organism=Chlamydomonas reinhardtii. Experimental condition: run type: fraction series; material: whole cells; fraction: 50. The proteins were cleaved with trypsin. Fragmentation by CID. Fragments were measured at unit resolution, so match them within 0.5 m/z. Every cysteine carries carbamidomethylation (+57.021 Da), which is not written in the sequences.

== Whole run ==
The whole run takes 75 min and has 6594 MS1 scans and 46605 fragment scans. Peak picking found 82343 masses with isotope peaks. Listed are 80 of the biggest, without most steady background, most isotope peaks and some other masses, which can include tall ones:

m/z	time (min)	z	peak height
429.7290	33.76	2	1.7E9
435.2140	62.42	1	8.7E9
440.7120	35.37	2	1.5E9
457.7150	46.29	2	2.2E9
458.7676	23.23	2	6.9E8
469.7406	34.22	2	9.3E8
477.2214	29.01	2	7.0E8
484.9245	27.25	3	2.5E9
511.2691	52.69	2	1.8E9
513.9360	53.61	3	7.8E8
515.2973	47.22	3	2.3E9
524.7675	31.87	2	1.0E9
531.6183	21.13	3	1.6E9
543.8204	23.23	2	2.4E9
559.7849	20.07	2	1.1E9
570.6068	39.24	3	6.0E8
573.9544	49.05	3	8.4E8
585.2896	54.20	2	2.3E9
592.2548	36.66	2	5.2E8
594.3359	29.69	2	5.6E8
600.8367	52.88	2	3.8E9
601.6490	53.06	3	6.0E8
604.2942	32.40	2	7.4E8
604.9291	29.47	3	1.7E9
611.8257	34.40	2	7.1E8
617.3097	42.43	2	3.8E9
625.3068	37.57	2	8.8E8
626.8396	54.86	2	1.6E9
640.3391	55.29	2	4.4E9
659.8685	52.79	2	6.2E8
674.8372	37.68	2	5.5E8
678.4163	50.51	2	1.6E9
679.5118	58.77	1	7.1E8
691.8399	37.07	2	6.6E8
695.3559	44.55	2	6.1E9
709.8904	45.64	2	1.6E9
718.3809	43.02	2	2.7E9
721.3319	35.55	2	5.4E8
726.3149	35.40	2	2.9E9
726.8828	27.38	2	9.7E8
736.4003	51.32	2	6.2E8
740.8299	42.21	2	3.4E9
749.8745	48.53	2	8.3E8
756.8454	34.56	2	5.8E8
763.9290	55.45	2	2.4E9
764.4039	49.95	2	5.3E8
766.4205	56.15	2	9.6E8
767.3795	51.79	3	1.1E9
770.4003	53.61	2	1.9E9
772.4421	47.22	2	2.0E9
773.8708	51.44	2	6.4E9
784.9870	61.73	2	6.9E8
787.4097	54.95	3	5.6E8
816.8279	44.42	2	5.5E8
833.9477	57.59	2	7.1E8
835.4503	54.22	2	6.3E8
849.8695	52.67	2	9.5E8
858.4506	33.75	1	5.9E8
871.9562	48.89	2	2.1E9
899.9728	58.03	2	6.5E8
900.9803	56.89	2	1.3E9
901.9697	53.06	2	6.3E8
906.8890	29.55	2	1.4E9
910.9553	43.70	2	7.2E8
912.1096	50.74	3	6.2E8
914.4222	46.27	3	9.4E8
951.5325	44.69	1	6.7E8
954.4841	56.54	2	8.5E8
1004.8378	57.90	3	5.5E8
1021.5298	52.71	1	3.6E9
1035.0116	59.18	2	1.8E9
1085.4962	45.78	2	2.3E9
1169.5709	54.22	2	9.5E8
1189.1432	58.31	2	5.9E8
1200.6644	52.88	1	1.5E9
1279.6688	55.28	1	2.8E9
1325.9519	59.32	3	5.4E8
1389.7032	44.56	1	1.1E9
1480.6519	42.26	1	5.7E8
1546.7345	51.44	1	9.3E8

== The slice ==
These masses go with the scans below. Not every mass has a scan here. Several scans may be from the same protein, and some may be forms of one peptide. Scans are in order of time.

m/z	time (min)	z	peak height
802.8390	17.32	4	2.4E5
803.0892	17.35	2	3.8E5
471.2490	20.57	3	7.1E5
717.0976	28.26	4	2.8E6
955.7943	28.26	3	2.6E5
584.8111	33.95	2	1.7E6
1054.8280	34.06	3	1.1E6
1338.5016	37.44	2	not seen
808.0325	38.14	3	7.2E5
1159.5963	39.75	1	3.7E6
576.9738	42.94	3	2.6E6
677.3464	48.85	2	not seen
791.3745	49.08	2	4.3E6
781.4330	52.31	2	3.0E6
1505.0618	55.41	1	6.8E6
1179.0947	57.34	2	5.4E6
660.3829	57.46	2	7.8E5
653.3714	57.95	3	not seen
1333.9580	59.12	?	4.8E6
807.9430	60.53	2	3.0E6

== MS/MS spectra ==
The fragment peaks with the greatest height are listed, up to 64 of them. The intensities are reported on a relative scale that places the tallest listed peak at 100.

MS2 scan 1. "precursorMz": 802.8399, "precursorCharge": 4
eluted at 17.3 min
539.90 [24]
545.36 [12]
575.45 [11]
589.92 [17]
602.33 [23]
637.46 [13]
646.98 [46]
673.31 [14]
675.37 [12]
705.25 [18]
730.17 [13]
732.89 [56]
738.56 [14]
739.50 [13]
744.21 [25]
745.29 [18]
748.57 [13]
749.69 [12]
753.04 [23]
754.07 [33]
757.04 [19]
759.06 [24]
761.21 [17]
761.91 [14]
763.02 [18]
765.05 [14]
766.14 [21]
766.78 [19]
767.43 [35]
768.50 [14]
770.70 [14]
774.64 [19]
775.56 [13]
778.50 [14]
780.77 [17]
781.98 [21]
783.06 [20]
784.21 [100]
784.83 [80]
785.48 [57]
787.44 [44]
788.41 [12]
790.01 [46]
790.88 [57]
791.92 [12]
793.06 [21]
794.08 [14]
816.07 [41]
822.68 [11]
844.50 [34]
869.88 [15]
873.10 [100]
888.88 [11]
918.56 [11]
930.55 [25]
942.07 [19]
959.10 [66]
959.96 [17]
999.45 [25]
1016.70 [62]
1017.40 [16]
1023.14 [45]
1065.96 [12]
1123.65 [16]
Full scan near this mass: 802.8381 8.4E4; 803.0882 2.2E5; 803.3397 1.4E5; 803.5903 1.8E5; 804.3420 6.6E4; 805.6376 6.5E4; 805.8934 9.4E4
Peptide: AAAGDAHTHMDVDGDGGGGGGEEREDAAGGGGAGAR (confidence 99%)
Peak annotations:
539.90 [24] <?>
545.36 [12] <y7+>
575.45 [11] <?>
589.92 [17] <?>
602.33 [23] <y8+>
637.46 [13] <?>
646.98 [46] <b13++>
673.31 [14] <y9+>
675.37 [12] <b14++>
705.25 [18] <?>
730.17 [13] <?>
732.89 [56] <b15++>
738.56 [14] <?>
739.50 [13] <?>
744.21 [25] <y10+>
745.29 [18] <?>
748.57 [13] <?>
749.69 [12] <?>
753.04 [23] <?>
754.07 [33] <?>
757.04 [19] <?>
759.06 [24] <?>
761.21 [17] <?>
761.91 [14] <?>
763.02 [18] <?>
765.05 [14] <?>
766.14 [21] <?>
766.78 [19] <?>
767.43 [35] <?>
768.50 [14] <?>
770.70 [14] <?>
774.64 [19] <?>
775.56 [13] <?>
778.50 [14] <?>
780.77 [17] <?>
781.98 [21] <?>
783.06 [20] <?>
784.21 [100] <b25+++>
784.83 [80] <?>
785.48 [57] <?>
787.44 [44] <y18++>
788.41 [12] <?>
790.01 [46] <b17++>
790.88 [57] <?>
791.92 [12] <?>
793.06 [21] <?>
794.08 [14] <?>
816.07 [41] <y19++>
822.68 [11] <?>
844.50 [34] <y20++>
869.88 [15] <?>
873.10 [100] <y21++>
888.88 [11] <?>
918.56 [11] <?>
930.55 [25] <y22++>
942.07 [19] <?>
959.10 [66] <y23++>
959.96 [17] <?>
999.45 [25] <?>
1016.70 [62] <y24++>
1017.40 [16] <?>
1023.14 [45] <y34+++>
1065.96 [12] <y25++>
1123.65 [16] <y26++>

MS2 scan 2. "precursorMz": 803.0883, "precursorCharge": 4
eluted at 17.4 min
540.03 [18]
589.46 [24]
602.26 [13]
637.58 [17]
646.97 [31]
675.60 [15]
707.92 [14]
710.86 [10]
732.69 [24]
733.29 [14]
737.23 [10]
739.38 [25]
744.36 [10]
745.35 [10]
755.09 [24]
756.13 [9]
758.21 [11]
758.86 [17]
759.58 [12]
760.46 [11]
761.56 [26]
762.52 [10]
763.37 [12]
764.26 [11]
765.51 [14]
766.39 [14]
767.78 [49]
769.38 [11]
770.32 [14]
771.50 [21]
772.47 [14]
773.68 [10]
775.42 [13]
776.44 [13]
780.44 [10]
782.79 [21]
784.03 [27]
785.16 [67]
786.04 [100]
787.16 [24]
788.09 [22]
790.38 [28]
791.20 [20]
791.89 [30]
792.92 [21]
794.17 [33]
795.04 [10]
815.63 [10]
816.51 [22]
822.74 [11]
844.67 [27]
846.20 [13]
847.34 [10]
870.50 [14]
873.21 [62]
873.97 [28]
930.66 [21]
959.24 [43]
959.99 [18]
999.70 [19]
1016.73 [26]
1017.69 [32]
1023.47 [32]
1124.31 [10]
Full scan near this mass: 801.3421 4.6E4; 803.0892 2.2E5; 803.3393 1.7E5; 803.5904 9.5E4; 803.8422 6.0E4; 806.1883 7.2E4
Peptide: AAAGDAHTHMDVDGDGGGGGGEEREDAAGGGGAGAR isolated at M+1 (confidence 90%)
Peak annotations:
540.03 [18] <?>
589.46 [24] <b12++>
602.26 [13] <y8+>
637.58 [17] <?>
646.97 [31] <b13++>
675.60 [15] <?>
707.92 [14] <?>
710.86 [10] <?>
732.69 [24] <?>
733.29 [14] <?>
737.23 [10] <?>
739.38 [25] <?>
744.36 [10] <y10+>
745.35 [10] <?>
755.09 [24] <?>
756.13 [9] <?>
758.21 [11] <?>
758.86 [17] <?>
759.58 [12] <?>
760.46 [11] <?>
761.56 [26] <?>
762.52 [10] <?>
763.37 [12] <?>
764.26 [11] <?>
765.51 [14] <?>
766.39 [14] <?>
767.78 [49] <?>
769.38 [11] <?>
770.32 [14] <?>
771.50 [21] <?>
772.47 [14] <?>
773.68 [10] <?>
775.42 [13] <?>
776.44 [13] <?>
780.44 [10] <?>
782.79 [21] <?>
784.03 [27] <?>
785.16 [67] <?>
786.04 [100] <?>
787.16 [24] <?>
788.09 [22] <?>
790.38 [28] <?>
791.20 [20] <?>
791.89 [30] <?>
792.92 [21] <?>
794.17 [33] <?>
795.04 [10] <?>
815.63 [10] <?>
816.51 [22] <?>
822.74 [11] <?>
844.67 [27] <y20++>
846.20 [13] <?>
847.34 [10] <?>
870.50 [14] <?>
873.21 [62] <y21++>
873.97 [28] <?>
930.66 [21] <y22++>
959.24 [43] <y23++>
959.99 [18] <?>
999.70 [19] <?>
1016.73 [26] <?>
1017.69 [32] <?>
1023.47 [32] <?>
1124.31 [10] <?>

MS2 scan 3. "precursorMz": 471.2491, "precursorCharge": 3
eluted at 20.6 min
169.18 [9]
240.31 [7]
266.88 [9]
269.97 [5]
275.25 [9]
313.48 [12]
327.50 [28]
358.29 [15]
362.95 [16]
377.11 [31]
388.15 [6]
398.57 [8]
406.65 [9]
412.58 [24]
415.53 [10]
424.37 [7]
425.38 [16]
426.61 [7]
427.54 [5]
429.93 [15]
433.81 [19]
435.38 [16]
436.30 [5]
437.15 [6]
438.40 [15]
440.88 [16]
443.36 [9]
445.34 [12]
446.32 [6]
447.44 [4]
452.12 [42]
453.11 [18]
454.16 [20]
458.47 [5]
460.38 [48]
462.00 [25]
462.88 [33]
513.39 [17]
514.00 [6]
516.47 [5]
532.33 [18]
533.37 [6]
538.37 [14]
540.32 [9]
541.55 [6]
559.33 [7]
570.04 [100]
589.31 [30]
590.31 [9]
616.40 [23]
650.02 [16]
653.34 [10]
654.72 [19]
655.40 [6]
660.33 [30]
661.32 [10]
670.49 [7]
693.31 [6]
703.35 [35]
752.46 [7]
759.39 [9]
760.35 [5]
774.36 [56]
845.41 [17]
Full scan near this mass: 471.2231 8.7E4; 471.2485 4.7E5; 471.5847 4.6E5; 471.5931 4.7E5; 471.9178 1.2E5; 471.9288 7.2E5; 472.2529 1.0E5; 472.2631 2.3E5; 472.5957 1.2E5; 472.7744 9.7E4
Peptide: PAYHALVAGPSGSGK (confidence 99%)
Peak annotations:
169.18 [9] <b2+>
240.31 [7] <?>
266.88 [9] <y6++>
269.97 [5] <?>
275.25 [9] <?>
313.48 [12] <?>
327.50 [28] <b6++>
358.29 [15] <?>
362.95 [16] <?>
377.11 [31] <b7++>
388.15 [6] <?>
398.57 [8] <?>
406.65 [9] <?>
412.58 [24] <b8++>
415.53 [10] <y13+++>
424.37 [7] <?>
425.38 [16] <?>
426.61 [7] <?>
427.54 [5] <?>
429.93 [15] <?>
433.81 [19] <?>
435.38 [16] <y5+>
436.30 [5] <y5+ iso1>
437.15 [6] <?>
438.40 [15] <?>
440.88 [16] <b9++>
443.36 [9] <?>
445.34 [12] <?>
446.32 [6] <?>
447.44 [4] <?>
452.12 [42] <?>
453.11 [18] <?>
454.16 [20] <?>
458.47 [5] <?>
460.38 [48] <?>
462.00 [25] <?>
462.88 [33] <?>
513.39 [17] <?>
514.00 [6] <?>
516.47 [5] <?>
532.33 [18] <y6+>
533.37 [6] <y6+ iso1>
538.37 [14] <?>
540.32 [9] <b5+>
541.55 [6] <?>
559.33 [7] <?>
570.04 [100] <?>
589.31 [30] <y7+>
590.31 [9] <y7+ iso1>
616.40 [23] <?>
650.02 [16] <?>
653.34 [10] <b6+>
654.72 [19] <?>
655.40 [6] <?>
660.33 [30] <y8+>
661.32 [10] <y8+ iso1>
670.49 [7] <?>
693.31 [6] <?>
703.35 [35] <?>
752.46 [7] <b7+>
759.39 [9] <y9+>
760.35 [5] <y9+ iso1>
774.36 [56] <?>
845.41 [17] <?>

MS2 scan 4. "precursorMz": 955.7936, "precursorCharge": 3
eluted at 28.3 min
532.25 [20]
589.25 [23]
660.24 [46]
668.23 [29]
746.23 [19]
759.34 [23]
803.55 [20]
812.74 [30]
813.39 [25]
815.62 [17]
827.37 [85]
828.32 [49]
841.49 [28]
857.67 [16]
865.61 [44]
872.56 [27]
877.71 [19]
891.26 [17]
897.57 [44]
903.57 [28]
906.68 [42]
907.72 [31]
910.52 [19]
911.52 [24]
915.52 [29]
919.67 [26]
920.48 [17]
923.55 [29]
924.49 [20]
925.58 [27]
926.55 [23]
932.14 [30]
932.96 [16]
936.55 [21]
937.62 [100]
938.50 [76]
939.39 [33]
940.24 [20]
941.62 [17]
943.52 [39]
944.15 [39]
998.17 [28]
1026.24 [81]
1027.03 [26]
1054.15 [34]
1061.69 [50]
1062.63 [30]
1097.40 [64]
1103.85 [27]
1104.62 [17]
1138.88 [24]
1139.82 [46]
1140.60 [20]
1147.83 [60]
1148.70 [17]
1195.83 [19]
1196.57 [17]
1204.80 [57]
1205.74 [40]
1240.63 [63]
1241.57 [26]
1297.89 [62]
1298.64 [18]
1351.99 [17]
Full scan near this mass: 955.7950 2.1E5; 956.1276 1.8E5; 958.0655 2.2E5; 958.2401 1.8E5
Against scan 3, this peptide measures about 1453.63 Da heavier. Shared peaks include that scan's y6+, y7+, y8+ and y9+. Shifted by that mass, divided by the ion's charge: scan 3's b6++ to 1054.15 (b20++ here), b7++ to 1103.85 (b21++ here).
Peptide: ASLDANTAAHCEGRPAYHALVAGPSGSGK (confidence 99%)
Peak annotations:
532.25 [20] <y6+>
589.25 [23] <y7+>
660.24 [46] <y8+>
668.23 [29] <?>
746.23 [19] <?>
759.34 [23] <y9+>
803.55 [20] <?>
812.74 [30] <y17++>
813.39 [25] <?>
815.62 [17] <?>
827.37 [85] <y25+++>
828.32 [49] <?>
841.49 [28] <?>
857.67 [16] <?>
865.61 [44] <y26+++>
872.56 [27] <y10+>
877.71 [19] <y18++>
891.26 [17] <?>
897.57 [44] <?>
903.57 [28] <?>
906.68 [42] <?>
907.72 [31] <?>
910.52 [19] <?>
911.52 [24] <?>
915.52 [29] <?>
919.67 [26] <?>
920.48 [17] <?>
923.55 [29] <?>
924.49 [20] <?>
925.58 [27] <y11-H2O+>
926.55 [23] <?>
932.14 [30] <y28+++>
932.96 [16] <?>
936.55 [21] <?>
937.62 [100] <?>
938.50 [76] <?>
939.39 [33] <?>
940.24 [20] <?>
941.62 [17] <?>
943.52 [39] <y11+>
944.15 [39] <?>
998.17 [28] <?>
1026.24 [81] <y20++>
1027.03 [26] <?>
1054.15 [34] <b20++>
1061.69 [50] <y21++>
1062.63 [30] <?>
1097.40 [64] <y22++>
1103.85 [27] <b21++>
1104.62 [17] <?>
1138.88 [24] <?>
1139.82 [46] <?>
1140.60 [20] <?>
1147.83 [60] <y23++>
1148.70 [17] <?>
1195.83 [19] <?>
1196.57 [17] <?>
1204.80 [57] <y24++>
1205.74 [40] <?>
1240.63 [63] <?>
1241.57 [26] <?>
1297.89 [62] <y26++>
1298.64 [18] <b13+>
1351.99 [17] <?>

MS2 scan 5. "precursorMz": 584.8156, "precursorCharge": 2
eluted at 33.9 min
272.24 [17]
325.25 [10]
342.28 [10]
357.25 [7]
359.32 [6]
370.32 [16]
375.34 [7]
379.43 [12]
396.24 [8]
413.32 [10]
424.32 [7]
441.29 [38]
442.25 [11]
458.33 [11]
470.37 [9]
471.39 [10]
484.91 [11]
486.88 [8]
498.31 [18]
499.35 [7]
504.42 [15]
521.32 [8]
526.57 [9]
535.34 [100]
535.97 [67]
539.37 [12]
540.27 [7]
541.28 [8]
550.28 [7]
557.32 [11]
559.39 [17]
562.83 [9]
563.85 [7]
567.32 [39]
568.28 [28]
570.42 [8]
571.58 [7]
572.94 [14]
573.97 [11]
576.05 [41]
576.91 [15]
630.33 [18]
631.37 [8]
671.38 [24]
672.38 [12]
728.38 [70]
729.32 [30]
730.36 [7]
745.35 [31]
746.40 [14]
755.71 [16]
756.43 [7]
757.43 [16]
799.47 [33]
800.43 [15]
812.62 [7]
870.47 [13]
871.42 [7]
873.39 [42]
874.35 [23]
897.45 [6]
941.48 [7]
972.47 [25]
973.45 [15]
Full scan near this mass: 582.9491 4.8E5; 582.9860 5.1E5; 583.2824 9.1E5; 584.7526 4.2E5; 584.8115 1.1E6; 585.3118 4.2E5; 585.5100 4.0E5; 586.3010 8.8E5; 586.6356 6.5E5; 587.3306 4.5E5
Peptide: GAVAAAGPWAAAR (confidence 99%)
Peak annotations:
272.24 [17] <?>
325.25 [10] <?>
342.28 [10] <a5+>
357.25 [7] <?>
359.32 [6] <?>
370.32 [16] <b5+>
375.34 [7] <?>
379.43 [12] <?>
396.24 [8] <?>
413.32 [10] <a6+>
424.32 [7] <?>
441.29 [38] <b6+>
442.25 [11] <b6+ iso1>
458.33 [11] <?>
470.37 [9] <?>
471.39 [10] <y10++>
484.91 [11] <?>
486.88 [8] <?>
498.31 [18] <b7+>
499.35 [7] <b7+ iso1>
504.42 [15] <?>
521.32 [8] <?>
526.57 [9] <?>
535.34 [100] <?>
535.97 [67] <?>
539.37 [12] <?>
540.27 [7] <?>
541.28 [8] <?>
550.28 [7] <?>
557.32 [11] <y5-NH3+>
559.39 [17] <?>
562.83 [9] <?>
563.85 [7] <?>
567.32 [39] <?>
568.28 [28] <?>
570.42 [8] <?>
571.58 [7] <?>
572.94 [14] <?>
573.97 [11] <?>
576.05 [41] <p-H2O++>
576.91 [15] <?>
630.33 [18] <?>
631.37 [8] <?>
671.38 [24] <y6+>
672.38 [12] <y6+ iso1>
728.38 [70] <y7+>
729.32 [30] <y7+ iso1>
730.36 [7] <?>
745.35 [31] <?>
746.40 [14] <?>
755.71 [16] <?>
756.43 [7] <?>
757.43 [16] <?>
799.47 [33] <y8+>
800.43 [15] <y8+ iso1>
812.62 [7] <?>
870.47 [13] <y9+>
871.42 [7] <y9+ iso1>
873.39 [42] <?>
874.35 [23] <?>
897.45 [6] <?>
941.48 [7] <y10+>
972.47 [25] <?>
973.45 [15] <?>

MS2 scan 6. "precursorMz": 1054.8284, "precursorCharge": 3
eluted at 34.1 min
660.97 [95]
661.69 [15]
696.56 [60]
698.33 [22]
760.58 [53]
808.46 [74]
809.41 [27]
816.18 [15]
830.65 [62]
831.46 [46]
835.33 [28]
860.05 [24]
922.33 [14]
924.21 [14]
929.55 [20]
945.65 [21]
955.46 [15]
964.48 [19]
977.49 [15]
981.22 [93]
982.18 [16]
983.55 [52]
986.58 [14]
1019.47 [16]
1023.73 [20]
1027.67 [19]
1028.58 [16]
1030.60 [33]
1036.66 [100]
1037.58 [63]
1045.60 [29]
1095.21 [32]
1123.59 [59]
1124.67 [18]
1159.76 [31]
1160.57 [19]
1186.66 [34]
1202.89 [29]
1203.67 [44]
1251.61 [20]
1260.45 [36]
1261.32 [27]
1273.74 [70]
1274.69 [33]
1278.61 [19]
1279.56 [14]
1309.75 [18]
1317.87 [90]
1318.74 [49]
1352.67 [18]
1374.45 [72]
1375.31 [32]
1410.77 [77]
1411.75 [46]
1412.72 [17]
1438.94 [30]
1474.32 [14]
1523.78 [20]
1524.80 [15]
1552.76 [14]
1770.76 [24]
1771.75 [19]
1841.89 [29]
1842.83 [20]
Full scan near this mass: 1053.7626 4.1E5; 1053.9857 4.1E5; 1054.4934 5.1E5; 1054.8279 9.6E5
Peptide: DVAELDNSEEVNQAQGAAPSEQAPPTTHQK isolated at M+1 (confidence 98%)
Peak annotations:
660.97 [95] <y12++>
661.69 [15] <?>
696.56 [60] <y13++>
698.33 [22] <?>
760.58 [53] <y15++>
808.46 [74] <y7+>
809.41 [27] <y7+ iso1>
816.18 [15] <?>
830.65 [62] <?>
831.46 [46] <?>
835.33 [28] <?>
860.05 [24] <y17++>
922.33 [14] <?>
924.21 [14] <y18++>
929.55 [20] <?>
945.65 [21] <?>
955.46 [15] <b9-H2O+>
964.48 [19] <?>
977.49 [15] <?>
981.22 [93] <y19++>
982.18 [16] <?>
983.55 [52] <y28+++>
986.58 [14] <?>
1019.47 [16] <?>
1023.73 [20] <?>
1027.67 [19] <?>
1028.58 [16] <?>
1030.60 [33] <y20++>
1036.66 [100] <?>
1037.58 [63] <?>
1045.60 [29] <?>
1095.21 [32] <y21++>
1123.59 [59] <?>
1124.67 [18] <?>
1159.76 [31] <y22++>
1160.57 [19] <?>
1186.66 [34] <?>
1202.89 [29] <y23++>
1203.67 [44] <?>
1251.61 [20] <?>
1260.45 [36] <y24++>
1261.32 [27] <?>
1273.74 [70] <?>
1274.69 [33] <?>
1278.61 [19] <?>
1279.56 [14] <?>
1309.75 [18] <?>
1317.87 [90] <y25++>
1318.74 [49] <?>
1352.67 [18] <?>
1374.45 [72] <y26++>
1375.31 [32] <?>
1410.77 [77] <?>
1411.75 [46] <?>
1412.72 [17] <?>
1438.94 [30] <y27++>
1474.32 [14] <y28++>
1523.78 [20] <y29++>
1524.80 [15] <?>
1552.76 [14] <?>
1770.76 [24] <b17+>
1771.75 [19] <b17+ iso1>
1841.89 [29] <b18+>
1842.83 [20] <b18+ iso1>

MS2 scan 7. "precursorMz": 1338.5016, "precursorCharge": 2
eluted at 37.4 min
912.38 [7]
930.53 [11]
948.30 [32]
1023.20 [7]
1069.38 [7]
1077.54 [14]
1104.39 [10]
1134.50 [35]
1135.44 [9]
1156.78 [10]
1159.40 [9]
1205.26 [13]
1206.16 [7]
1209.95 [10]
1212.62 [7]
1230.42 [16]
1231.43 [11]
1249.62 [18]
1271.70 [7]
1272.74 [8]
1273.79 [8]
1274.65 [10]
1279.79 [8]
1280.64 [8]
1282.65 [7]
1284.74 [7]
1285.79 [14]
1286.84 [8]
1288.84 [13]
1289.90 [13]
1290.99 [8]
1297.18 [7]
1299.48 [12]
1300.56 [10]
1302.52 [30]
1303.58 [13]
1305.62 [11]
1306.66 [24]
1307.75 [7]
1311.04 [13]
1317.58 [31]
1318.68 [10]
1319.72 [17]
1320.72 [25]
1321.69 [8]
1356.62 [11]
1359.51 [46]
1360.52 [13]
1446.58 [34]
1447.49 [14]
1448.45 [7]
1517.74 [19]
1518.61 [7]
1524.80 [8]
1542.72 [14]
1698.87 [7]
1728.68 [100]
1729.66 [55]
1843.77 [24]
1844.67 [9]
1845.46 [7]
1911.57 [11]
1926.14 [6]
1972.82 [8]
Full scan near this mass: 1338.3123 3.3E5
Peptide: AGETSEEEDPNASGPAGGCCMDFCK (confidence 99%)
Peak annotations:
912.38 [7] <?>
930.53 [11] <b9-H2O+>
948.30 [32] <b9+>
1023.20 [7] <?>
1069.38 [7] <?>
1077.54 [14] <y8+>
1104.39 [10] <?>
1134.50 [35] <y9+>
1135.44 [9] <y9+ iso1>
1156.78 [10] <?>
1159.40 [9] <b11+>
1205.26 [13] <y10+>
1206.16 [7] <y10+ iso1>
1209.95 [10] <y22++>
1212.62 [7] <b12-H2O+>
1230.42 [16] <b12+>
1231.43 [11] <b12+ iso1>
1249.62 [18] <?>
1271.70 [7] <?>
1272.74 [8] <?>
1273.79 [8] <?>
1274.65 [10] <y23++>
1279.79 [8] <?>
1280.64 [8] <?>
1282.65 [7] <?>
1284.74 [7] <?>
1285.79 [14] <?>
1286.84 [8] <?>
1288.84 [13] <?>
1289.90 [13] <?>
1290.99 [8] <?>
1297.18 [7] <?>
1299.48 [12] <b13-H2O+>
1300.56 [10] <?>
1302.52 [30] <y11+>
1303.58 [13] <y11+ iso1>
1305.62 [11] <?>
1306.66 [24] <?>
1307.75 [7] <?>
1311.04 [13] <?>
1317.58 [31] <b13+>
1318.68 [10] <b13+ iso1>
1319.72 [17] <?>
1320.72 [25] <?>
1321.69 [8] <?>
1356.62 [11] <b14-H2O+>
1359.51 [46] <y12+>
1360.52 [13] <y12+ iso1>
1446.58 [34] <y13+>
1447.49 [14] <y13+ iso1>
1448.45 [7] <?>
1517.74 [19] <y14+>
1518.61 [7] <y14+ iso1>
1524.80 [8] <b16-H2O+>
1542.72 [14] <b16+>
1698.87 [7] <?>
1728.68 [100] <y16+>
1729.66 [55] <y16+ iso1>
1843.77 [24] <y17+>
1844.67 [9] <y17+ iso1>
1845.46 [7] <?>
1911.57 [11] <?>
1926.14 [6] <?>
1972.82 [8] <y18+>

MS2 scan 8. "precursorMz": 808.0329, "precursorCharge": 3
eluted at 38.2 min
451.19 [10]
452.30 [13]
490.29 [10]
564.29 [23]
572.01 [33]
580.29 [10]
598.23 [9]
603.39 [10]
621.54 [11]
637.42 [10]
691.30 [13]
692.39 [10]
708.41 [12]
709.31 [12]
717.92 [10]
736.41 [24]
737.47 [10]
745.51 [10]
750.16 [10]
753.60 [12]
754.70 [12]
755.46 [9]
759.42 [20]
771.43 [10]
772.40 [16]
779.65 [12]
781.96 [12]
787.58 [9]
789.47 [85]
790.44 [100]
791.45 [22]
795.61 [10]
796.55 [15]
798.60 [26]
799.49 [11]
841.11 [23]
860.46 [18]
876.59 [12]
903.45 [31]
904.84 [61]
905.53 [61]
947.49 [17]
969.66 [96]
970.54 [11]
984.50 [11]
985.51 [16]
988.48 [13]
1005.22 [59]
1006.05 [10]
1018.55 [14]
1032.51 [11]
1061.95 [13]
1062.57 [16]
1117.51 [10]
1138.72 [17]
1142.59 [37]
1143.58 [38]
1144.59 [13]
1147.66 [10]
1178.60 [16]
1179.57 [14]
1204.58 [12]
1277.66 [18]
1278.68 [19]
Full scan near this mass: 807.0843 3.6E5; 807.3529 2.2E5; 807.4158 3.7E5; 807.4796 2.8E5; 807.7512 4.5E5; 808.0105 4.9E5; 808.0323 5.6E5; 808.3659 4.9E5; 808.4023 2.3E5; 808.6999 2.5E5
Peptide: GAGNNAEGATAYVTLEPCNHYGR (confidence 99%)
Peak annotations:
451.19 [10] <?>
452.30 [13] <?>
490.29 [10] <?>
564.29 [23] <?>
572.01 [33] <?>
580.29 [10] <?>
598.23 [9] <?>
603.39 [10] <?>
621.54 [11] <?>
637.42 [10] <?>
691.30 [13] <?>
692.39 [10] <?>
708.41 [12] <?>
709.31 [12] <?>
717.92 [10] <?>
736.41 [24] <?>
737.47 [10] <?>
745.51 [10] <?>
750.16 [10] <?>
753.60 [12] <?>
754.70 [12] <?>
755.46 [9] <?>
759.42 [20] <?>
771.43 [10] <?>
772.40 [16] <?>
779.65 [12] <?>
781.96 [12] <?>
787.58 [9] <?>
789.47 [85] <y22+++>
790.44 [100] <y13++>
791.45 [22] <?>
795.61 [10] <?>
796.55 [15] <?>
798.60 [26] <?>
799.49 [11] <?>
841.11 [23] <y14++>
860.46 [18] <?>
876.59 [12] <y15++>
903.45 [31] <y7+>
904.84 [61] <y16++>
905.53 [61] <?>
947.49 [17] <?>
969.66 [96] <y17++>
970.54 [11] <?>
984.50 [11] <?>
985.51 [16] <?>
988.48 [13] <?>
1005.22 [59] <y18++>
1006.05 [10] <?>
1018.55 [14] <?>
1032.51 [11] <y8+>
1061.95 [13] <y19++>
1062.57 [16] <?>
1117.51 [10] <?>
1138.72 [17] <?>
1142.59 [37] <?>
1143.58 [38] <?>
1144.59 [13] <?>
1147.66 [10] <y21++>
1178.60 [16] <?>
1179.57 [14] <?>
1204.58 [12] <?>
1277.66 [18] <b14+>
1278.68 [19] <?>

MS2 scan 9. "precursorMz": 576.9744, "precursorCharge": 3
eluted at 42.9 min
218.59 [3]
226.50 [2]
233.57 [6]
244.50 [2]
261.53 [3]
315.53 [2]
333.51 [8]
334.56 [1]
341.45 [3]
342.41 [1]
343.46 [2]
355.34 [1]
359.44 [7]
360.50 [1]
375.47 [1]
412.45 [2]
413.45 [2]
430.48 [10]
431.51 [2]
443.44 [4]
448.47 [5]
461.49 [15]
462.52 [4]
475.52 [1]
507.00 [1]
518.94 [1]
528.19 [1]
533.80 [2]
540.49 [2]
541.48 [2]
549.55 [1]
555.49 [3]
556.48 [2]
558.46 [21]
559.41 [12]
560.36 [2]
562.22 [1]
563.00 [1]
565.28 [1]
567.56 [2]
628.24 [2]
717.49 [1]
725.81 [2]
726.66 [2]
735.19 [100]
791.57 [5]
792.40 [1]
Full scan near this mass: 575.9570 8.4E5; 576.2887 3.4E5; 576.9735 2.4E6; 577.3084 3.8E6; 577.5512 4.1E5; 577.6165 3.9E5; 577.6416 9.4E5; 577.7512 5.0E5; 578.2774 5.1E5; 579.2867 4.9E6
Peptide: FIGRPPSEQELAAWK (confidence 90%)
Peak annotations:
218.59 [3] <?>
226.50 [2] <?>
233.57 [6] <?>
244.50 [2] <?>
261.53 [3] <?>
315.53 [2] <?>
333.51 [8] <y2+>
334.56 [1] <?>
341.45 [3] <?>
342.41 [1] <?>
343.46 [2] <?>
355.34 [1] <?>
359.44 [7] <y6++>
360.50 [1] <?>
375.47 [1] <?>
412.45 [2] <?>
413.45 [2] <?>
430.48 [10] <?>
431.51 [2] <?>
443.44 [4] <?>
448.47 [5] <?>
461.49 [15] <?>
462.52 [4] <?>
475.52 [1] <?>
507.00 [1] <?>
518.94 [1] <?>
528.19 [1] <?>
533.80 [2] <?>
540.49 [2] <?>
541.48 [2] <?>
549.55 [1] <?>
555.49 [3] <?>
556.48 [2] <?>
558.46 [21] <?>
559.41 [12] <?>
560.36 [2] <?>
562.22 [1] <?>
563.00 [1] <?>
565.28 [1] <?>
567.56 [2] <?>
628.24 [2] <?>
717.49 [1] <?>
725.81 [2] <?>
726.66 [2] <?>
735.19 [100] <y13++>
791.57 [5] <y14++>
792.40 [1] <?>

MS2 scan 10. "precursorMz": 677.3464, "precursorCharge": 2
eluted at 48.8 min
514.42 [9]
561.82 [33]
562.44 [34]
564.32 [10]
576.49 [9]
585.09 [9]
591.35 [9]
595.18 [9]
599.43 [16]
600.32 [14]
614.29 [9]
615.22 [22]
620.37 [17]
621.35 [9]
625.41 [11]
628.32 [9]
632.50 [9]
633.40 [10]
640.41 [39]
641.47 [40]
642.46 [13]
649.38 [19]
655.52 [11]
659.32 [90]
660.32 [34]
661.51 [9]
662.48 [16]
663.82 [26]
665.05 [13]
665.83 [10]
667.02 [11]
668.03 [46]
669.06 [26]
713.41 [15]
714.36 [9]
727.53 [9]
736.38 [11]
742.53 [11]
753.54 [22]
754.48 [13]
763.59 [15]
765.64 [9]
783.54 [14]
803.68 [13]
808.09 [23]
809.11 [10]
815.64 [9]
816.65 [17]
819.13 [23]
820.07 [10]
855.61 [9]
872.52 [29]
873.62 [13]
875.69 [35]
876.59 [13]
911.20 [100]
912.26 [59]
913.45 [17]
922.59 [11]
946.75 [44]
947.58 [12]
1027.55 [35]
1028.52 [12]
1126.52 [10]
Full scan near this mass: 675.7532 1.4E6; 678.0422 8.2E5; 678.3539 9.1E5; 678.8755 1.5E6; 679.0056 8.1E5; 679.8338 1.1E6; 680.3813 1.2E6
Peptide: GVAVDPQVFYMK (confidence 99%)
Peak annotations:
514.42 [9] <y8++>
561.82 [33] <?>
562.44 [34] <?>
564.32 [10] <?>
576.49 [9] <?>
585.09 [9] <?>
591.35 [9] <?>
595.18 [9] <?>
599.43 [16] <y10++>
600.32 [14] <?>
614.29 [9] <?>
615.22 [22] <?>
620.37 [17] <?>
621.35 [9] <?>
625.41 [11] <?>
628.32 [9] <?>
632.50 [9] <?>
633.40 [10] <?>
640.41 [39] <?>
641.47 [40] <?>
642.46 [13] <?>
649.38 [19] <?>
655.52 [11] <?>
659.32 [90] <?>
660.32 [34] <?>
661.51 [9] <?>
662.48 [16] <?>
663.82 [26] <?>
665.05 [13] <?>
665.83 [10] <?>
667.02 [11] <?>
668.03 [46] <p-H2O++>
669.06 [26] <?>
713.41 [15] <?>
714.36 [9] <?>
727.53 [9] <?>
736.38 [11] <?>
742.53 [11] <?>
753.54 [22] <?>
754.48 [13] <?>
763.59 [15] <?>
765.64 [9] <?>
783.54 [14] <?>
803.68 [13] <?>
808.09 [23] <?>
809.11 [10] <?>
815.64 [9] <?>
816.65 [17] <?>
819.13 [23] <?>
820.07 [10] <?>
855.61 [9] <?>
872.52 [29] <?>
873.62 [13] <?>
875.69 [35] <?>
876.59 [13] <?>
911.20 [100] <?>
912.26 [59] <?>
913.45 [17] <?>
922.59 [11] <?>
946.75 [44] <?>
947.58 [12] <?>
1027.55 [35] <y8+>
1028.52 [12] <y8+ iso1>
1126.52 [10] <y9+>

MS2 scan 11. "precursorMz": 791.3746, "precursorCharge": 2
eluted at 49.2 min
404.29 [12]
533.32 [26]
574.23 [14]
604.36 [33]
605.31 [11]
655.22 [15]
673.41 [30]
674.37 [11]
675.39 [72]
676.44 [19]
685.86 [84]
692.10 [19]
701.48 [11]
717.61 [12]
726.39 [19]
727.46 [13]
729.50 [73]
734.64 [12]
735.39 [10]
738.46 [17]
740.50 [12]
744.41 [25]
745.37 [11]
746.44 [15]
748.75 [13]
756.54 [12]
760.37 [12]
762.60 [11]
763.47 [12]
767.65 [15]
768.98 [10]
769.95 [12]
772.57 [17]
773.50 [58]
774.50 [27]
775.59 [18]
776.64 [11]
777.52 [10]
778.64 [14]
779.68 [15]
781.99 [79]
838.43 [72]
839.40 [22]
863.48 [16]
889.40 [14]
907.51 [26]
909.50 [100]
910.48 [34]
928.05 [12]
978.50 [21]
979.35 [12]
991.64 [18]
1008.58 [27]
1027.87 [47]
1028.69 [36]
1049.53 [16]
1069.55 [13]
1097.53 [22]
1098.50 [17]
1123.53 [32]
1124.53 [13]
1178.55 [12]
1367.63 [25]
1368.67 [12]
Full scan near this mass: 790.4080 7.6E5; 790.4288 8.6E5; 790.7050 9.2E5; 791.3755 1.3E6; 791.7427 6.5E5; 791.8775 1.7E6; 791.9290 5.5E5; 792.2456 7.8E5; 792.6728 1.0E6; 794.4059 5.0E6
Peptide: LTDEDVAYAAEWAK (confidence 99%)
Peak annotations:
404.29 [12] <y3+>
533.32 [26] <y4+>
574.23 [14] <b5+>
604.36 [33] <y5+>
605.31 [11] <y5+ iso1>
655.22 [15] <?>
673.41 [30] <b6+>
674.37 [11] <b6+ iso1>
675.39 [72] <y6+>
676.44 [19] <y6+ iso1>
685.86 [84] <?>
692.10 [19] <?>
701.48 [11] <?>
717.61 [12] <?>
726.39 [19] <b7-H2O+>
727.46 [13] <?>
729.50 [73] <?>
734.64 [12] <?>
735.39 [10] <?>
738.46 [17] <?>
740.50 [12] <?>
744.41 [25] <b7+>
745.37 [11] <b7+ iso1>
746.44 [15] <?>
748.75 [13] <?>
756.54 [12] <?>
760.37 [12] <?>
762.60 [11] <?>
763.47 [12] <?>
767.65 [15] <?>
768.98 [10] <?>
769.95 [12] <?>
772.57 [17] <?>
773.50 [58] <?>
774.50 [27] <?>
775.59 [18] <?>
776.64 [11] <?>
777.52 [10] <?>
778.64 [14] <?>
779.68 [15] <?>
781.99 [79] <p-H2O++>
838.43 [72] <y7+>
839.40 [22] <y7+ iso1>
863.48 [16] <?>
889.40 [14] <b8-H2O+>
907.51 [26] <b8+>
909.50 [100] <y8+>
910.48 [34] <y8+ iso1>
928.05 [12] <?>
978.50 [21] <b9+>
979.35 [12] <b9+ iso1>
991.64 [18] <?>
1008.58 [27] <y9+>
1027.87 [47] <?>
1028.69 [36] <?>
1049.53 [16] <b10+>
1069.55 [13] <?>
1097.53 [22] <?>
1098.50 [17] <?>
1123.53 [32] <y10+>
1124.53 [13] <y10+ iso1>
1178.55 [12] <b11+>
1367.63 [25] <y12+>
1368.67 [12] <y12+ iso1>

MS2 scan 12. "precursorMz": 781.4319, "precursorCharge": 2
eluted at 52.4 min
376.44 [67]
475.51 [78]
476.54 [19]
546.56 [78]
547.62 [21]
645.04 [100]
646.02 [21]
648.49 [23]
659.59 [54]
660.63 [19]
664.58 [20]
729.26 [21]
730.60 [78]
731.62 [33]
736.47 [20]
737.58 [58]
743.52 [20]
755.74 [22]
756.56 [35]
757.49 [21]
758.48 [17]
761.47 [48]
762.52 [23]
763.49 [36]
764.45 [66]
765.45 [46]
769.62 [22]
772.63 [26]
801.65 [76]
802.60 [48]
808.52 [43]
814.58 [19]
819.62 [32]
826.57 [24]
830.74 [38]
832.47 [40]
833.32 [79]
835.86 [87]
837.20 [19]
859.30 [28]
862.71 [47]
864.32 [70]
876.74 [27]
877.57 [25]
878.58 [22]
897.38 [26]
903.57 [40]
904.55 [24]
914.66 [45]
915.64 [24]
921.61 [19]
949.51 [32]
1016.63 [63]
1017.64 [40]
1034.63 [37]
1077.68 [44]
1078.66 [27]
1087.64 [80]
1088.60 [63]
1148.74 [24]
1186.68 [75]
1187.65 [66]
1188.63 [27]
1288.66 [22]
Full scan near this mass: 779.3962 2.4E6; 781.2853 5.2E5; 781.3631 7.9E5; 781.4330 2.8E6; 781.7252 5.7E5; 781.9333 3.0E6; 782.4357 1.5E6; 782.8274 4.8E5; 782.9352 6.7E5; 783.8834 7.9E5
Peptide: GAVGEAYLAALAVTQK (confidence 99%)
Peak annotations:
376.44 [67] <y3+>
475.51 [78] <y4+>
476.54 [19] <y4+ iso1>
546.56 [78] <y5+>
547.62 [21] <y5+ iso1>
645.04 [100] <?>
646.02 [21] <?>
648.49 [23] <b7+>
659.59 [54] <y6+>
660.63 [19] <y6+ iso1>
664.58 [20] <?>
729.26 [21] <?>
730.60 [78] <y7+>
731.62 [33] <y7+ iso1>
736.47 [20] <?>
737.58 [58] <?>
743.52 [20] <b8-H2O+>
755.74 [22] <?>
756.56 [35] <?>
757.49 [21] <?>
758.48 [17] <?>
761.47 [48] <b8+>
762.52 [23] <b8+ iso1>
763.49 [36] <?>
764.45 [66] <?>
765.45 [46] <?>
769.62 [22] <?>
772.63 [26] <p-H2O++>
801.65 [76] <y8+>
802.60 [48] <y8+ iso1>
808.52 [43] <?>
814.58 [19] <b9-H2O+>
819.62 [32] <?>
826.57 [24] <?>
830.74 [38] <?>
832.47 [40] <b9+>
833.32 [79] <?>
835.86 [87] <?>
837.20 [19] <?>
859.30 [28] <?>
862.71 [47] <?>
864.32 [70] <?>
876.74 [27] <?>
877.57 [25] <?>
878.58 [22] <?>
897.38 [26] <?>
903.57 [40] <b10+>
904.55 [24] <b10+ iso1>
914.66 [45] <y9+>
915.64 [24] <y9+ iso1>
921.61 [19] <?>
949.51 [32] <?>
1016.63 [63] <b11+>
1017.64 [40] <b11+ iso1>
1034.63 [37] <?>
1077.68 [44] <y10+>
1078.66 [27] <y10+ iso1>
1087.64 [80] <b12+>
1088.60 [63] <b12+ iso1>
1148.74 [24] <y11+>
1186.68 [75] <b13+>
1187.65 [66] <b13+ iso1>
1188.63 [27] <?>
1288.66 [22] <?>

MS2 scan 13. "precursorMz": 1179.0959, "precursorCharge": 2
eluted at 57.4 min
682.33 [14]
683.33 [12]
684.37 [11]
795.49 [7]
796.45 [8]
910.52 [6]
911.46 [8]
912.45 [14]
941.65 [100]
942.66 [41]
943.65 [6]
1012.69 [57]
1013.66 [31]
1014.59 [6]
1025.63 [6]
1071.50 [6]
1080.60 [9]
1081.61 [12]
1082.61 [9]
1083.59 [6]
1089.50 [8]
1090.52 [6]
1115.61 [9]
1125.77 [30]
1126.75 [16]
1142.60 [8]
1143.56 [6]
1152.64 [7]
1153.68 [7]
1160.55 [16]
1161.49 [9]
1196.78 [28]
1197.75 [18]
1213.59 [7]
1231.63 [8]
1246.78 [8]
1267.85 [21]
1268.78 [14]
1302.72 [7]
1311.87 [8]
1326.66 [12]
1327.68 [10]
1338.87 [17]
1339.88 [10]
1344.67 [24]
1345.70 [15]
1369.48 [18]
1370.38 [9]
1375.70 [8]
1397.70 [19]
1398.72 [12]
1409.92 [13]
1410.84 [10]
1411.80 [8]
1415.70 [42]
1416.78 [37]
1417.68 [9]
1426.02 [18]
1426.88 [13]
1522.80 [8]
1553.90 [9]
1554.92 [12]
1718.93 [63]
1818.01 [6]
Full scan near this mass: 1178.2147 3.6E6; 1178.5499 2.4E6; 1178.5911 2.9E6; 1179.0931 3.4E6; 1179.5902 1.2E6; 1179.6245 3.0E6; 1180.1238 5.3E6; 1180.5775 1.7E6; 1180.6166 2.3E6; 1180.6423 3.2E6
Peptide: GAFEEGPDGSAAAALAPLSVLDAAR isolated at M+1 (confidence 90%)
Peak annotations:
682.33 [14] <?>
683.33 [12] <?>
684.37 [11] <?>
795.49 [7] <?>
796.45 [8] <?>
910.52 [6] <?>
911.46 [8] <?>
912.45 [14] <?>
941.65 [100] <y9+>
942.66 [41] <y9+ iso1>
943.65 [6] <?>
1012.69 [57] <y10+>
1013.66 [31] <y10+ iso1>
1014.59 [6] <?>
1025.63 [6] <?>
1071.50 [6] <b12-H2O+>
1080.60 [9] <?>
1081.61 [12] <?>
1082.61 [9] <?>
1083.59 [6] <?>
1089.50 [8] <b12+>
1090.52 [6] <b12+ iso1>
1115.61 [9] <?>
1125.77 [30] <y11+>
1126.75 [16] <y11+ iso1>
1142.60 [8] <b13-H2O+>
1143.56 [6] <?>
1152.64 [7] <?>
1153.68 [7] <?>
1160.55 [16] <b13+>
1161.49 [9] <b13+ iso1>
1196.78 [28] <y12+>
1197.75 [18] <y12+ iso1>
1213.59 [7] <b14-H2O+>
1231.63 [8] <b14+>
1246.78 [8] <?>
1267.85 [21] <y13+>
1268.78 [14] <y13+ iso1>
1302.72 [7] <?>
1311.87 [8] <?>
1326.66 [12] <b15-H2O+>
1327.68 [10] <b15-H2O+ iso1>
1338.87 [17] <y14+>
1339.88 [10] <y14+ iso1>
1344.67 [24] <b15+>
1345.70 [15] <b15+ iso1>
1369.48 [18] <?>
1370.38 [9] <?>
1375.70 [8] <?>
1397.70 [19] <b16-H2O+>
1398.72 [12] <b16-H2O+ iso1>
1409.92 [13] <y15+>
1410.84 [10] <y15+ iso1>
1411.80 [8] <?>
1415.70 [42] <b16+>
1416.78 [37] <b16+ iso1>
1417.68 [9] <?>
1426.02 [18] <?>
1426.88 [13] <?>
1522.80 [8] <?>
1553.90 [9] <y17+>
1554.92 [12] <?>
1718.93 [63] <?>
1818.01 [6] <?>

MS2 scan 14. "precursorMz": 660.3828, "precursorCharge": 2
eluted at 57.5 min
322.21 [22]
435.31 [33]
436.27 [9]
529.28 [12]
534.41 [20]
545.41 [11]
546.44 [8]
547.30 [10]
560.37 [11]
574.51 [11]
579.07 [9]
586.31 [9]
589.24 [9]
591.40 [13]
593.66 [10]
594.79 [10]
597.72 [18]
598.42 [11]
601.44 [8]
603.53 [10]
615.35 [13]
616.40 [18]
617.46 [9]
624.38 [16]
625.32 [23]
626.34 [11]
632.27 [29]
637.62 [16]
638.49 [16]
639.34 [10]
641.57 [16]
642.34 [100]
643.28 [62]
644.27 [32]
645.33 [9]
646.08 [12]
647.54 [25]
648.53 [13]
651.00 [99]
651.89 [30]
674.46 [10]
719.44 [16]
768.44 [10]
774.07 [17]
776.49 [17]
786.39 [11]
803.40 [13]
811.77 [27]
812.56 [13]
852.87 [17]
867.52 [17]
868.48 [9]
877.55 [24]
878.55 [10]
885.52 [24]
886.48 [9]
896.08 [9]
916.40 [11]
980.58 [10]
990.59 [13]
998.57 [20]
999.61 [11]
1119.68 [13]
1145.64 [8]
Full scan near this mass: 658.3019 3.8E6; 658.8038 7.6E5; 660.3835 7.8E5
Peptide: SLELTELVLFR (confidence 99%)
Peak annotations:
322.21 [22] <y2+>
435.31 [33] <y3+>
436.27 [9] <y3+ iso1>
529.28 [12] <?>
534.41 [20] <y4+>
545.41 [11] <?>
546.44 [8] <?>
547.30 [10] <?>
560.37 [11] <y9++>
574.51 [11] <?>
579.07 [9] <?>
586.31 [9] <?>
589.24 [9] <?>
591.40 [13] <?>
593.66 [10] <?>
594.79 [10] <?>
597.72 [18] <?>
598.42 [11] <?>
601.44 [8] <?>
603.53 [10] <?>
615.35 [13] <?>
616.40 [18] <?>
617.46 [9] <?>
624.38 [16] <?>
625.32 [23] <?>
626.34 [11] <?>
632.27 [29] <?>
637.62 [16] <?>
638.49 [16] <?>
639.34 [10] <?>
641.57 [16] <?>
642.34 [100] <?>
643.28 [62] <?>
644.27 [32] <?>
645.33 [9] <?>
646.08 [12] <?>
647.54 [25] <y5+>
648.53 [13] <y5+ iso1>
651.00 [99] <p-H2O++>
651.89 [30] <?>
674.46 [10] <?>
719.44 [16] <?>
768.44 [10] <b7-H2O+>
774.07 [17] <?>
776.49 [17] <y6+>
786.39 [11] <b7+>
803.40 [13] <?>
811.77 [27] <?>
812.56 [13] <?>
852.87 [17] <?>
867.52 [17] <b8-H2O+>
868.48 [9] <b8-H2O+ iso1>
877.55 [24] <y7+>
878.55 [10] <y7+ iso1>
885.52 [24] <b8+>
886.48 [9] <b8+ iso1>
896.08 [9] <?>
916.40 [11] <?>
980.58 [10] <b9-H2O+>
990.59 [13] <y8+>
998.57 [20] <b9+>
999.61 [11] <b9+ iso1>
1119.68 [13] <y9+>
1145.64 [8] <b10+>

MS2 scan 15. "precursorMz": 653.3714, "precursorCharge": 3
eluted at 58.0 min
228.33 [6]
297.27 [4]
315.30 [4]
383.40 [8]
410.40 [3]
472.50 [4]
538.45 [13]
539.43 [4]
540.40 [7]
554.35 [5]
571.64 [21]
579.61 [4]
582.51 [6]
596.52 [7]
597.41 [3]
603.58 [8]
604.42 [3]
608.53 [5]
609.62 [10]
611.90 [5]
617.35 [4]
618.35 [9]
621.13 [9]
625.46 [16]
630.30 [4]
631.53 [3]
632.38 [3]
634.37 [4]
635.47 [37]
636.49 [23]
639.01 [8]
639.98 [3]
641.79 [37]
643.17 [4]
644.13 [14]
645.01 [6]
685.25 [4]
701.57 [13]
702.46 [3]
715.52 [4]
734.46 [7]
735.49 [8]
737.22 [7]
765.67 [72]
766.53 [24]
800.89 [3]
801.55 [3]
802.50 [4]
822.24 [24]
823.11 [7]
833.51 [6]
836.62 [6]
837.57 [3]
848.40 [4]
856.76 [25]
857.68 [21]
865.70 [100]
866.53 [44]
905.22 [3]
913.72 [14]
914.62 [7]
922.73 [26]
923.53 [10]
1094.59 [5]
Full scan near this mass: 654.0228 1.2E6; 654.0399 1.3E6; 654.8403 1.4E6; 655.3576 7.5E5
Peptide: INSLGALAASLLVYGHVMK isolated at M+1 (confidence 99%)
Peak annotations:
228.33 [6] <b2+>
297.27 [4] <?>
315.30 [4] <b3+>
383.40 [8] <?>
410.40 [3] <?>
472.50 [4] <?>
538.45 [13] <b6-H2O+>
539.43 [4] <b6-H2O+ iso1>
540.40 [7] <?>
554.35 [5] <?>
571.64 [21] <?>
579.61 [4] <?>
582.51 [6] <?>
596.52 [7] <?>
597.41 [3] <?>
603.58 [8] <b13-H2O++>
604.42 [3] <?>
608.53 [5] <?>
609.62 [10] <y11++>
611.90 [5] <?>
617.35 [4] <?>
618.35 [9] <?>
621.13 [9] <?>
625.46 [16] <?>
630.30 [4] <?>
631.53 [3] <?>
632.38 [3] <?>
634.37 [4] <?>
635.47 [37] <?>
636.49 [23] <?>
639.01 [8] <?>
639.98 [3] <?>
641.79 [37] <?>
643.17 [4] <?>
644.13 [14] <?>
645.01 [6] <?>
685.25 [4] <?>
701.57 [13] <y13++>
702.46 [3] <?>
715.52 [4] <?>
734.46 [7] <y6+>
735.49 [8] <?>
737.22 [7] <y14++>
765.67 [72] <y15++>
766.53 [24] <?>
800.89 [3] <?>
801.55 [3] <?>
802.50 [4] <?>
822.24 [24] <y16++>
823.11 [7] <?>
833.51 [6] <y7+>
836.62 [6] <?>
837.57 [3] <?>
848.40 [4] <?>
856.76 [25] <y17-H2O++>
857.68 [21] <?>
865.70 [100] <y17++>
866.53 [44] <?>
905.22 [3] <?>
913.72 [14] <y18-H2O++>
914.62 [7] <?>
922.73 [26] <y18++>
923.53 [10] <?>
1094.59 [5] <?>

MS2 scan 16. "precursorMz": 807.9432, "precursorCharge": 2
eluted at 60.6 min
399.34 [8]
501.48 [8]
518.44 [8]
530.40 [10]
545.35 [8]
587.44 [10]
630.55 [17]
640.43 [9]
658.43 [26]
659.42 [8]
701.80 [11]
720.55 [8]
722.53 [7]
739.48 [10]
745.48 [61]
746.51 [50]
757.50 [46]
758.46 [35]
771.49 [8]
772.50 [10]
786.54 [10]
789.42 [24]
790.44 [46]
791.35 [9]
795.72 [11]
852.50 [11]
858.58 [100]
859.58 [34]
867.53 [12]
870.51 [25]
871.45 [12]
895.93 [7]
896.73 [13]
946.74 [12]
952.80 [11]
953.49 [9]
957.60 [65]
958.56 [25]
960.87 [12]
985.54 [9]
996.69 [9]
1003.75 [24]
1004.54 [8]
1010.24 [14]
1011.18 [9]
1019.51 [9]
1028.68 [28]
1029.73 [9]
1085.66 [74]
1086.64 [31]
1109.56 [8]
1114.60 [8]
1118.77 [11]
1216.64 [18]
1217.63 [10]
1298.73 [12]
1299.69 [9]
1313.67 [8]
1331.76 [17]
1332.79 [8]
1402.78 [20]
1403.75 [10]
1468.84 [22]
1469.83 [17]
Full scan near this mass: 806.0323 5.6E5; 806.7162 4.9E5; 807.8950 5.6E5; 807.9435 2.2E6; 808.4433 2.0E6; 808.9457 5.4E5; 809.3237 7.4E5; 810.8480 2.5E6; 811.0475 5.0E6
Peptide: VLADMGAVLDELAGIK (confidence 99%)
Peak annotations:
399.34 [8] <b4+>
501.48 [8] <y5+>
518.44 [8] <?>
530.40 [10] <b5+>
545.35 [8] <?>
587.44 [10] <b6+>
630.55 [17] <y6+>
640.43 [9] <b7-H2O+>
658.43 [26] <b7+>
659.42 [8] <b7+ iso1>
701.80 [11] <?>
720.55 [8] <?>
722.53 [7] <?>
739.48 [10] <b8-H2O+>
745.48 [61] <y7+>
746.51 [50] <?>
757.50 [46] <b8+>
758.46 [35] <?>
771.49 [8] <?>
772.50 [10] <?>
786.54 [10] <?>
789.42 [24] <?>
790.44 [46] <?>
791.35 [9] <?>
795.72 [11] <?>
852.50 [11] <b9-H2O+>
858.58 [100] <y8+>
859.58 [34] <y8+ iso1>
867.53 [12] <?>
870.51 [25] <b9+>
871.45 [12] <b9+ iso1>
895.93 [7] <?>
896.73 [13] <?>
946.74 [12] <?>
952.80 [11] <?>
953.49 [9] <?>
957.60 [65] <y9+>
958.56 [25] <y9+ iso1>
960.87 [12] <?>
985.54 [9] <b10+>
996.69 [9] <?>
1003.75 [24] <?>
1004.54 [8] <?>
1010.24 [14] <?>
1011.18 [9] <?>
1019.51 [9] <?>
1028.68 [28] <y10+>
1029.73 [9] <y10+ iso1>
1085.66 [74] <y11+>
1086.64 [31] <y11+ iso1>
1109.56 [8] <?>
1114.60 [8] <b11+>
1118.77 [11] <?>
1216.64 [18] <y12+>
1217.63 [10] <y12+ iso1>
1298.73 [12] <b13+>
1299.69 [9] <b13+ iso1>
1313.67 [8] <y13-H2O+>
1331.76 [17] <y13+>
1332.79 [8] <y13+ iso1>
1402.78 [20] <y14+>
1403.75 [10] <y14+ iso1>
1468.84 [22] <b15+>
1469.83 [17] <b15+ iso1>

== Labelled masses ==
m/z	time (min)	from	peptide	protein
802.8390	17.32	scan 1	AAAGDAHTHMDVDGDGGGGGGEEREDAAGGGGAGAR	THO complex subunit 1 (A0A2K3CS86)
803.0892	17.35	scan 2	AAAGDAHTHMDVDGDGGGGGGEEREDAAGGGGAGAR isolated at M+1	THO complex subunit 1 (A0A2K3CS86)
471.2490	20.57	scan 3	PAYHALVAGPSGSGK	Uncharacterized protein (A0A2K3DWU0)
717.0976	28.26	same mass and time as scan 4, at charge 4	ASLDANTAAHCEGRPAYHALVAGPSGSGK	Uncharacterized protein (A0A2K3DWU0)
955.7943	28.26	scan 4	ASLDANTAAHCEGRPAYHALVAGPSGSGK	Uncharacterized protein (A0A2K3DWU0)
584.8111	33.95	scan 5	GAVAAAGPWAAAR	THO complex subunit 1 (A0A2K3CS86)
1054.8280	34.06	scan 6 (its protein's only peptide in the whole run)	DVAELDNSEEVNQAQGAAPSEQAPPTTHQK isolated at M+1	Enhancer of polycomb-like protein (A0A2K3DYQ1) (rests on one peptide)
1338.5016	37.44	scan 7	AGETSEEEDPNASGPAGGCCMDFCK	Uncharacterized protein (A8IVI0)
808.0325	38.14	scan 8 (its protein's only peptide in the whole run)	GAGNNAEGATAYVTLEPCNHYGR	CMP/dCMP-type deaminase domain-containing protein (A0A2K3D5U5) (rests on one peptide)
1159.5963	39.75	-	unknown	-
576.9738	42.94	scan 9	FIGRPPSEQELAAWK	Uncharacterized protein (A0A2K3DWU0)
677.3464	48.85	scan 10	GVAVDPQVFYMK	Ubiquitin carboxyl-terminal hydrolase (A0A2K3DYK1)
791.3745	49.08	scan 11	LTDEDVAYAAEWAK	Uncharacterized protein (A0A2K3DWU0)
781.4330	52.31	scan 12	GAVGEAYLAALAVTQK	Uncharacterized protein (A0A2K3DWU0)
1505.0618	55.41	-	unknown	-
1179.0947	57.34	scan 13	GAFEEGPDGSAAAALAPLSVLDAAR isolated at M+1	Uncharacterized protein (A0A2K3DWU0)
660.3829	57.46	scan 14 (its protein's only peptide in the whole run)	SLELTELVLFR	Enhancer of polycomb-like protein (A0A2K3DYQ1) (rests on one peptide)
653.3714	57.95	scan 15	INSLGALAASLLVYGHVMK isolated at M+1	Uncharacterized protein (A0A2K3DWU0)
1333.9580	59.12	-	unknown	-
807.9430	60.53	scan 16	VLADMGAVLDELAGIK	THO complex subunit 1 (A0A2K3CS86)

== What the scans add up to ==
- Scans 1, 2, 5 and 16: 3 peptides of THO complex subunit 1 (CHLRE_16g695300v5, A0A2K3CS86). These scans cover residues 332-360 and 364-399 of its 792 residues.
- Scans 3, 4, 9, 11, 12, 13 and 15: 7 peptides of Uncharacterized protein (CHLRE_03g167250v5, A0A2K3DWU0). These scans cover residues 62-96, 227-241, 280-333 and 463-476 of its 499 residues.
- Scans 6 and 14: 2 peptides of Enhancer of polycomb-like protein (CHLRE_03g196400v5, A0A2K3DYQ1). These scans cover residues 26-55 and 264-274 of its 850 residues.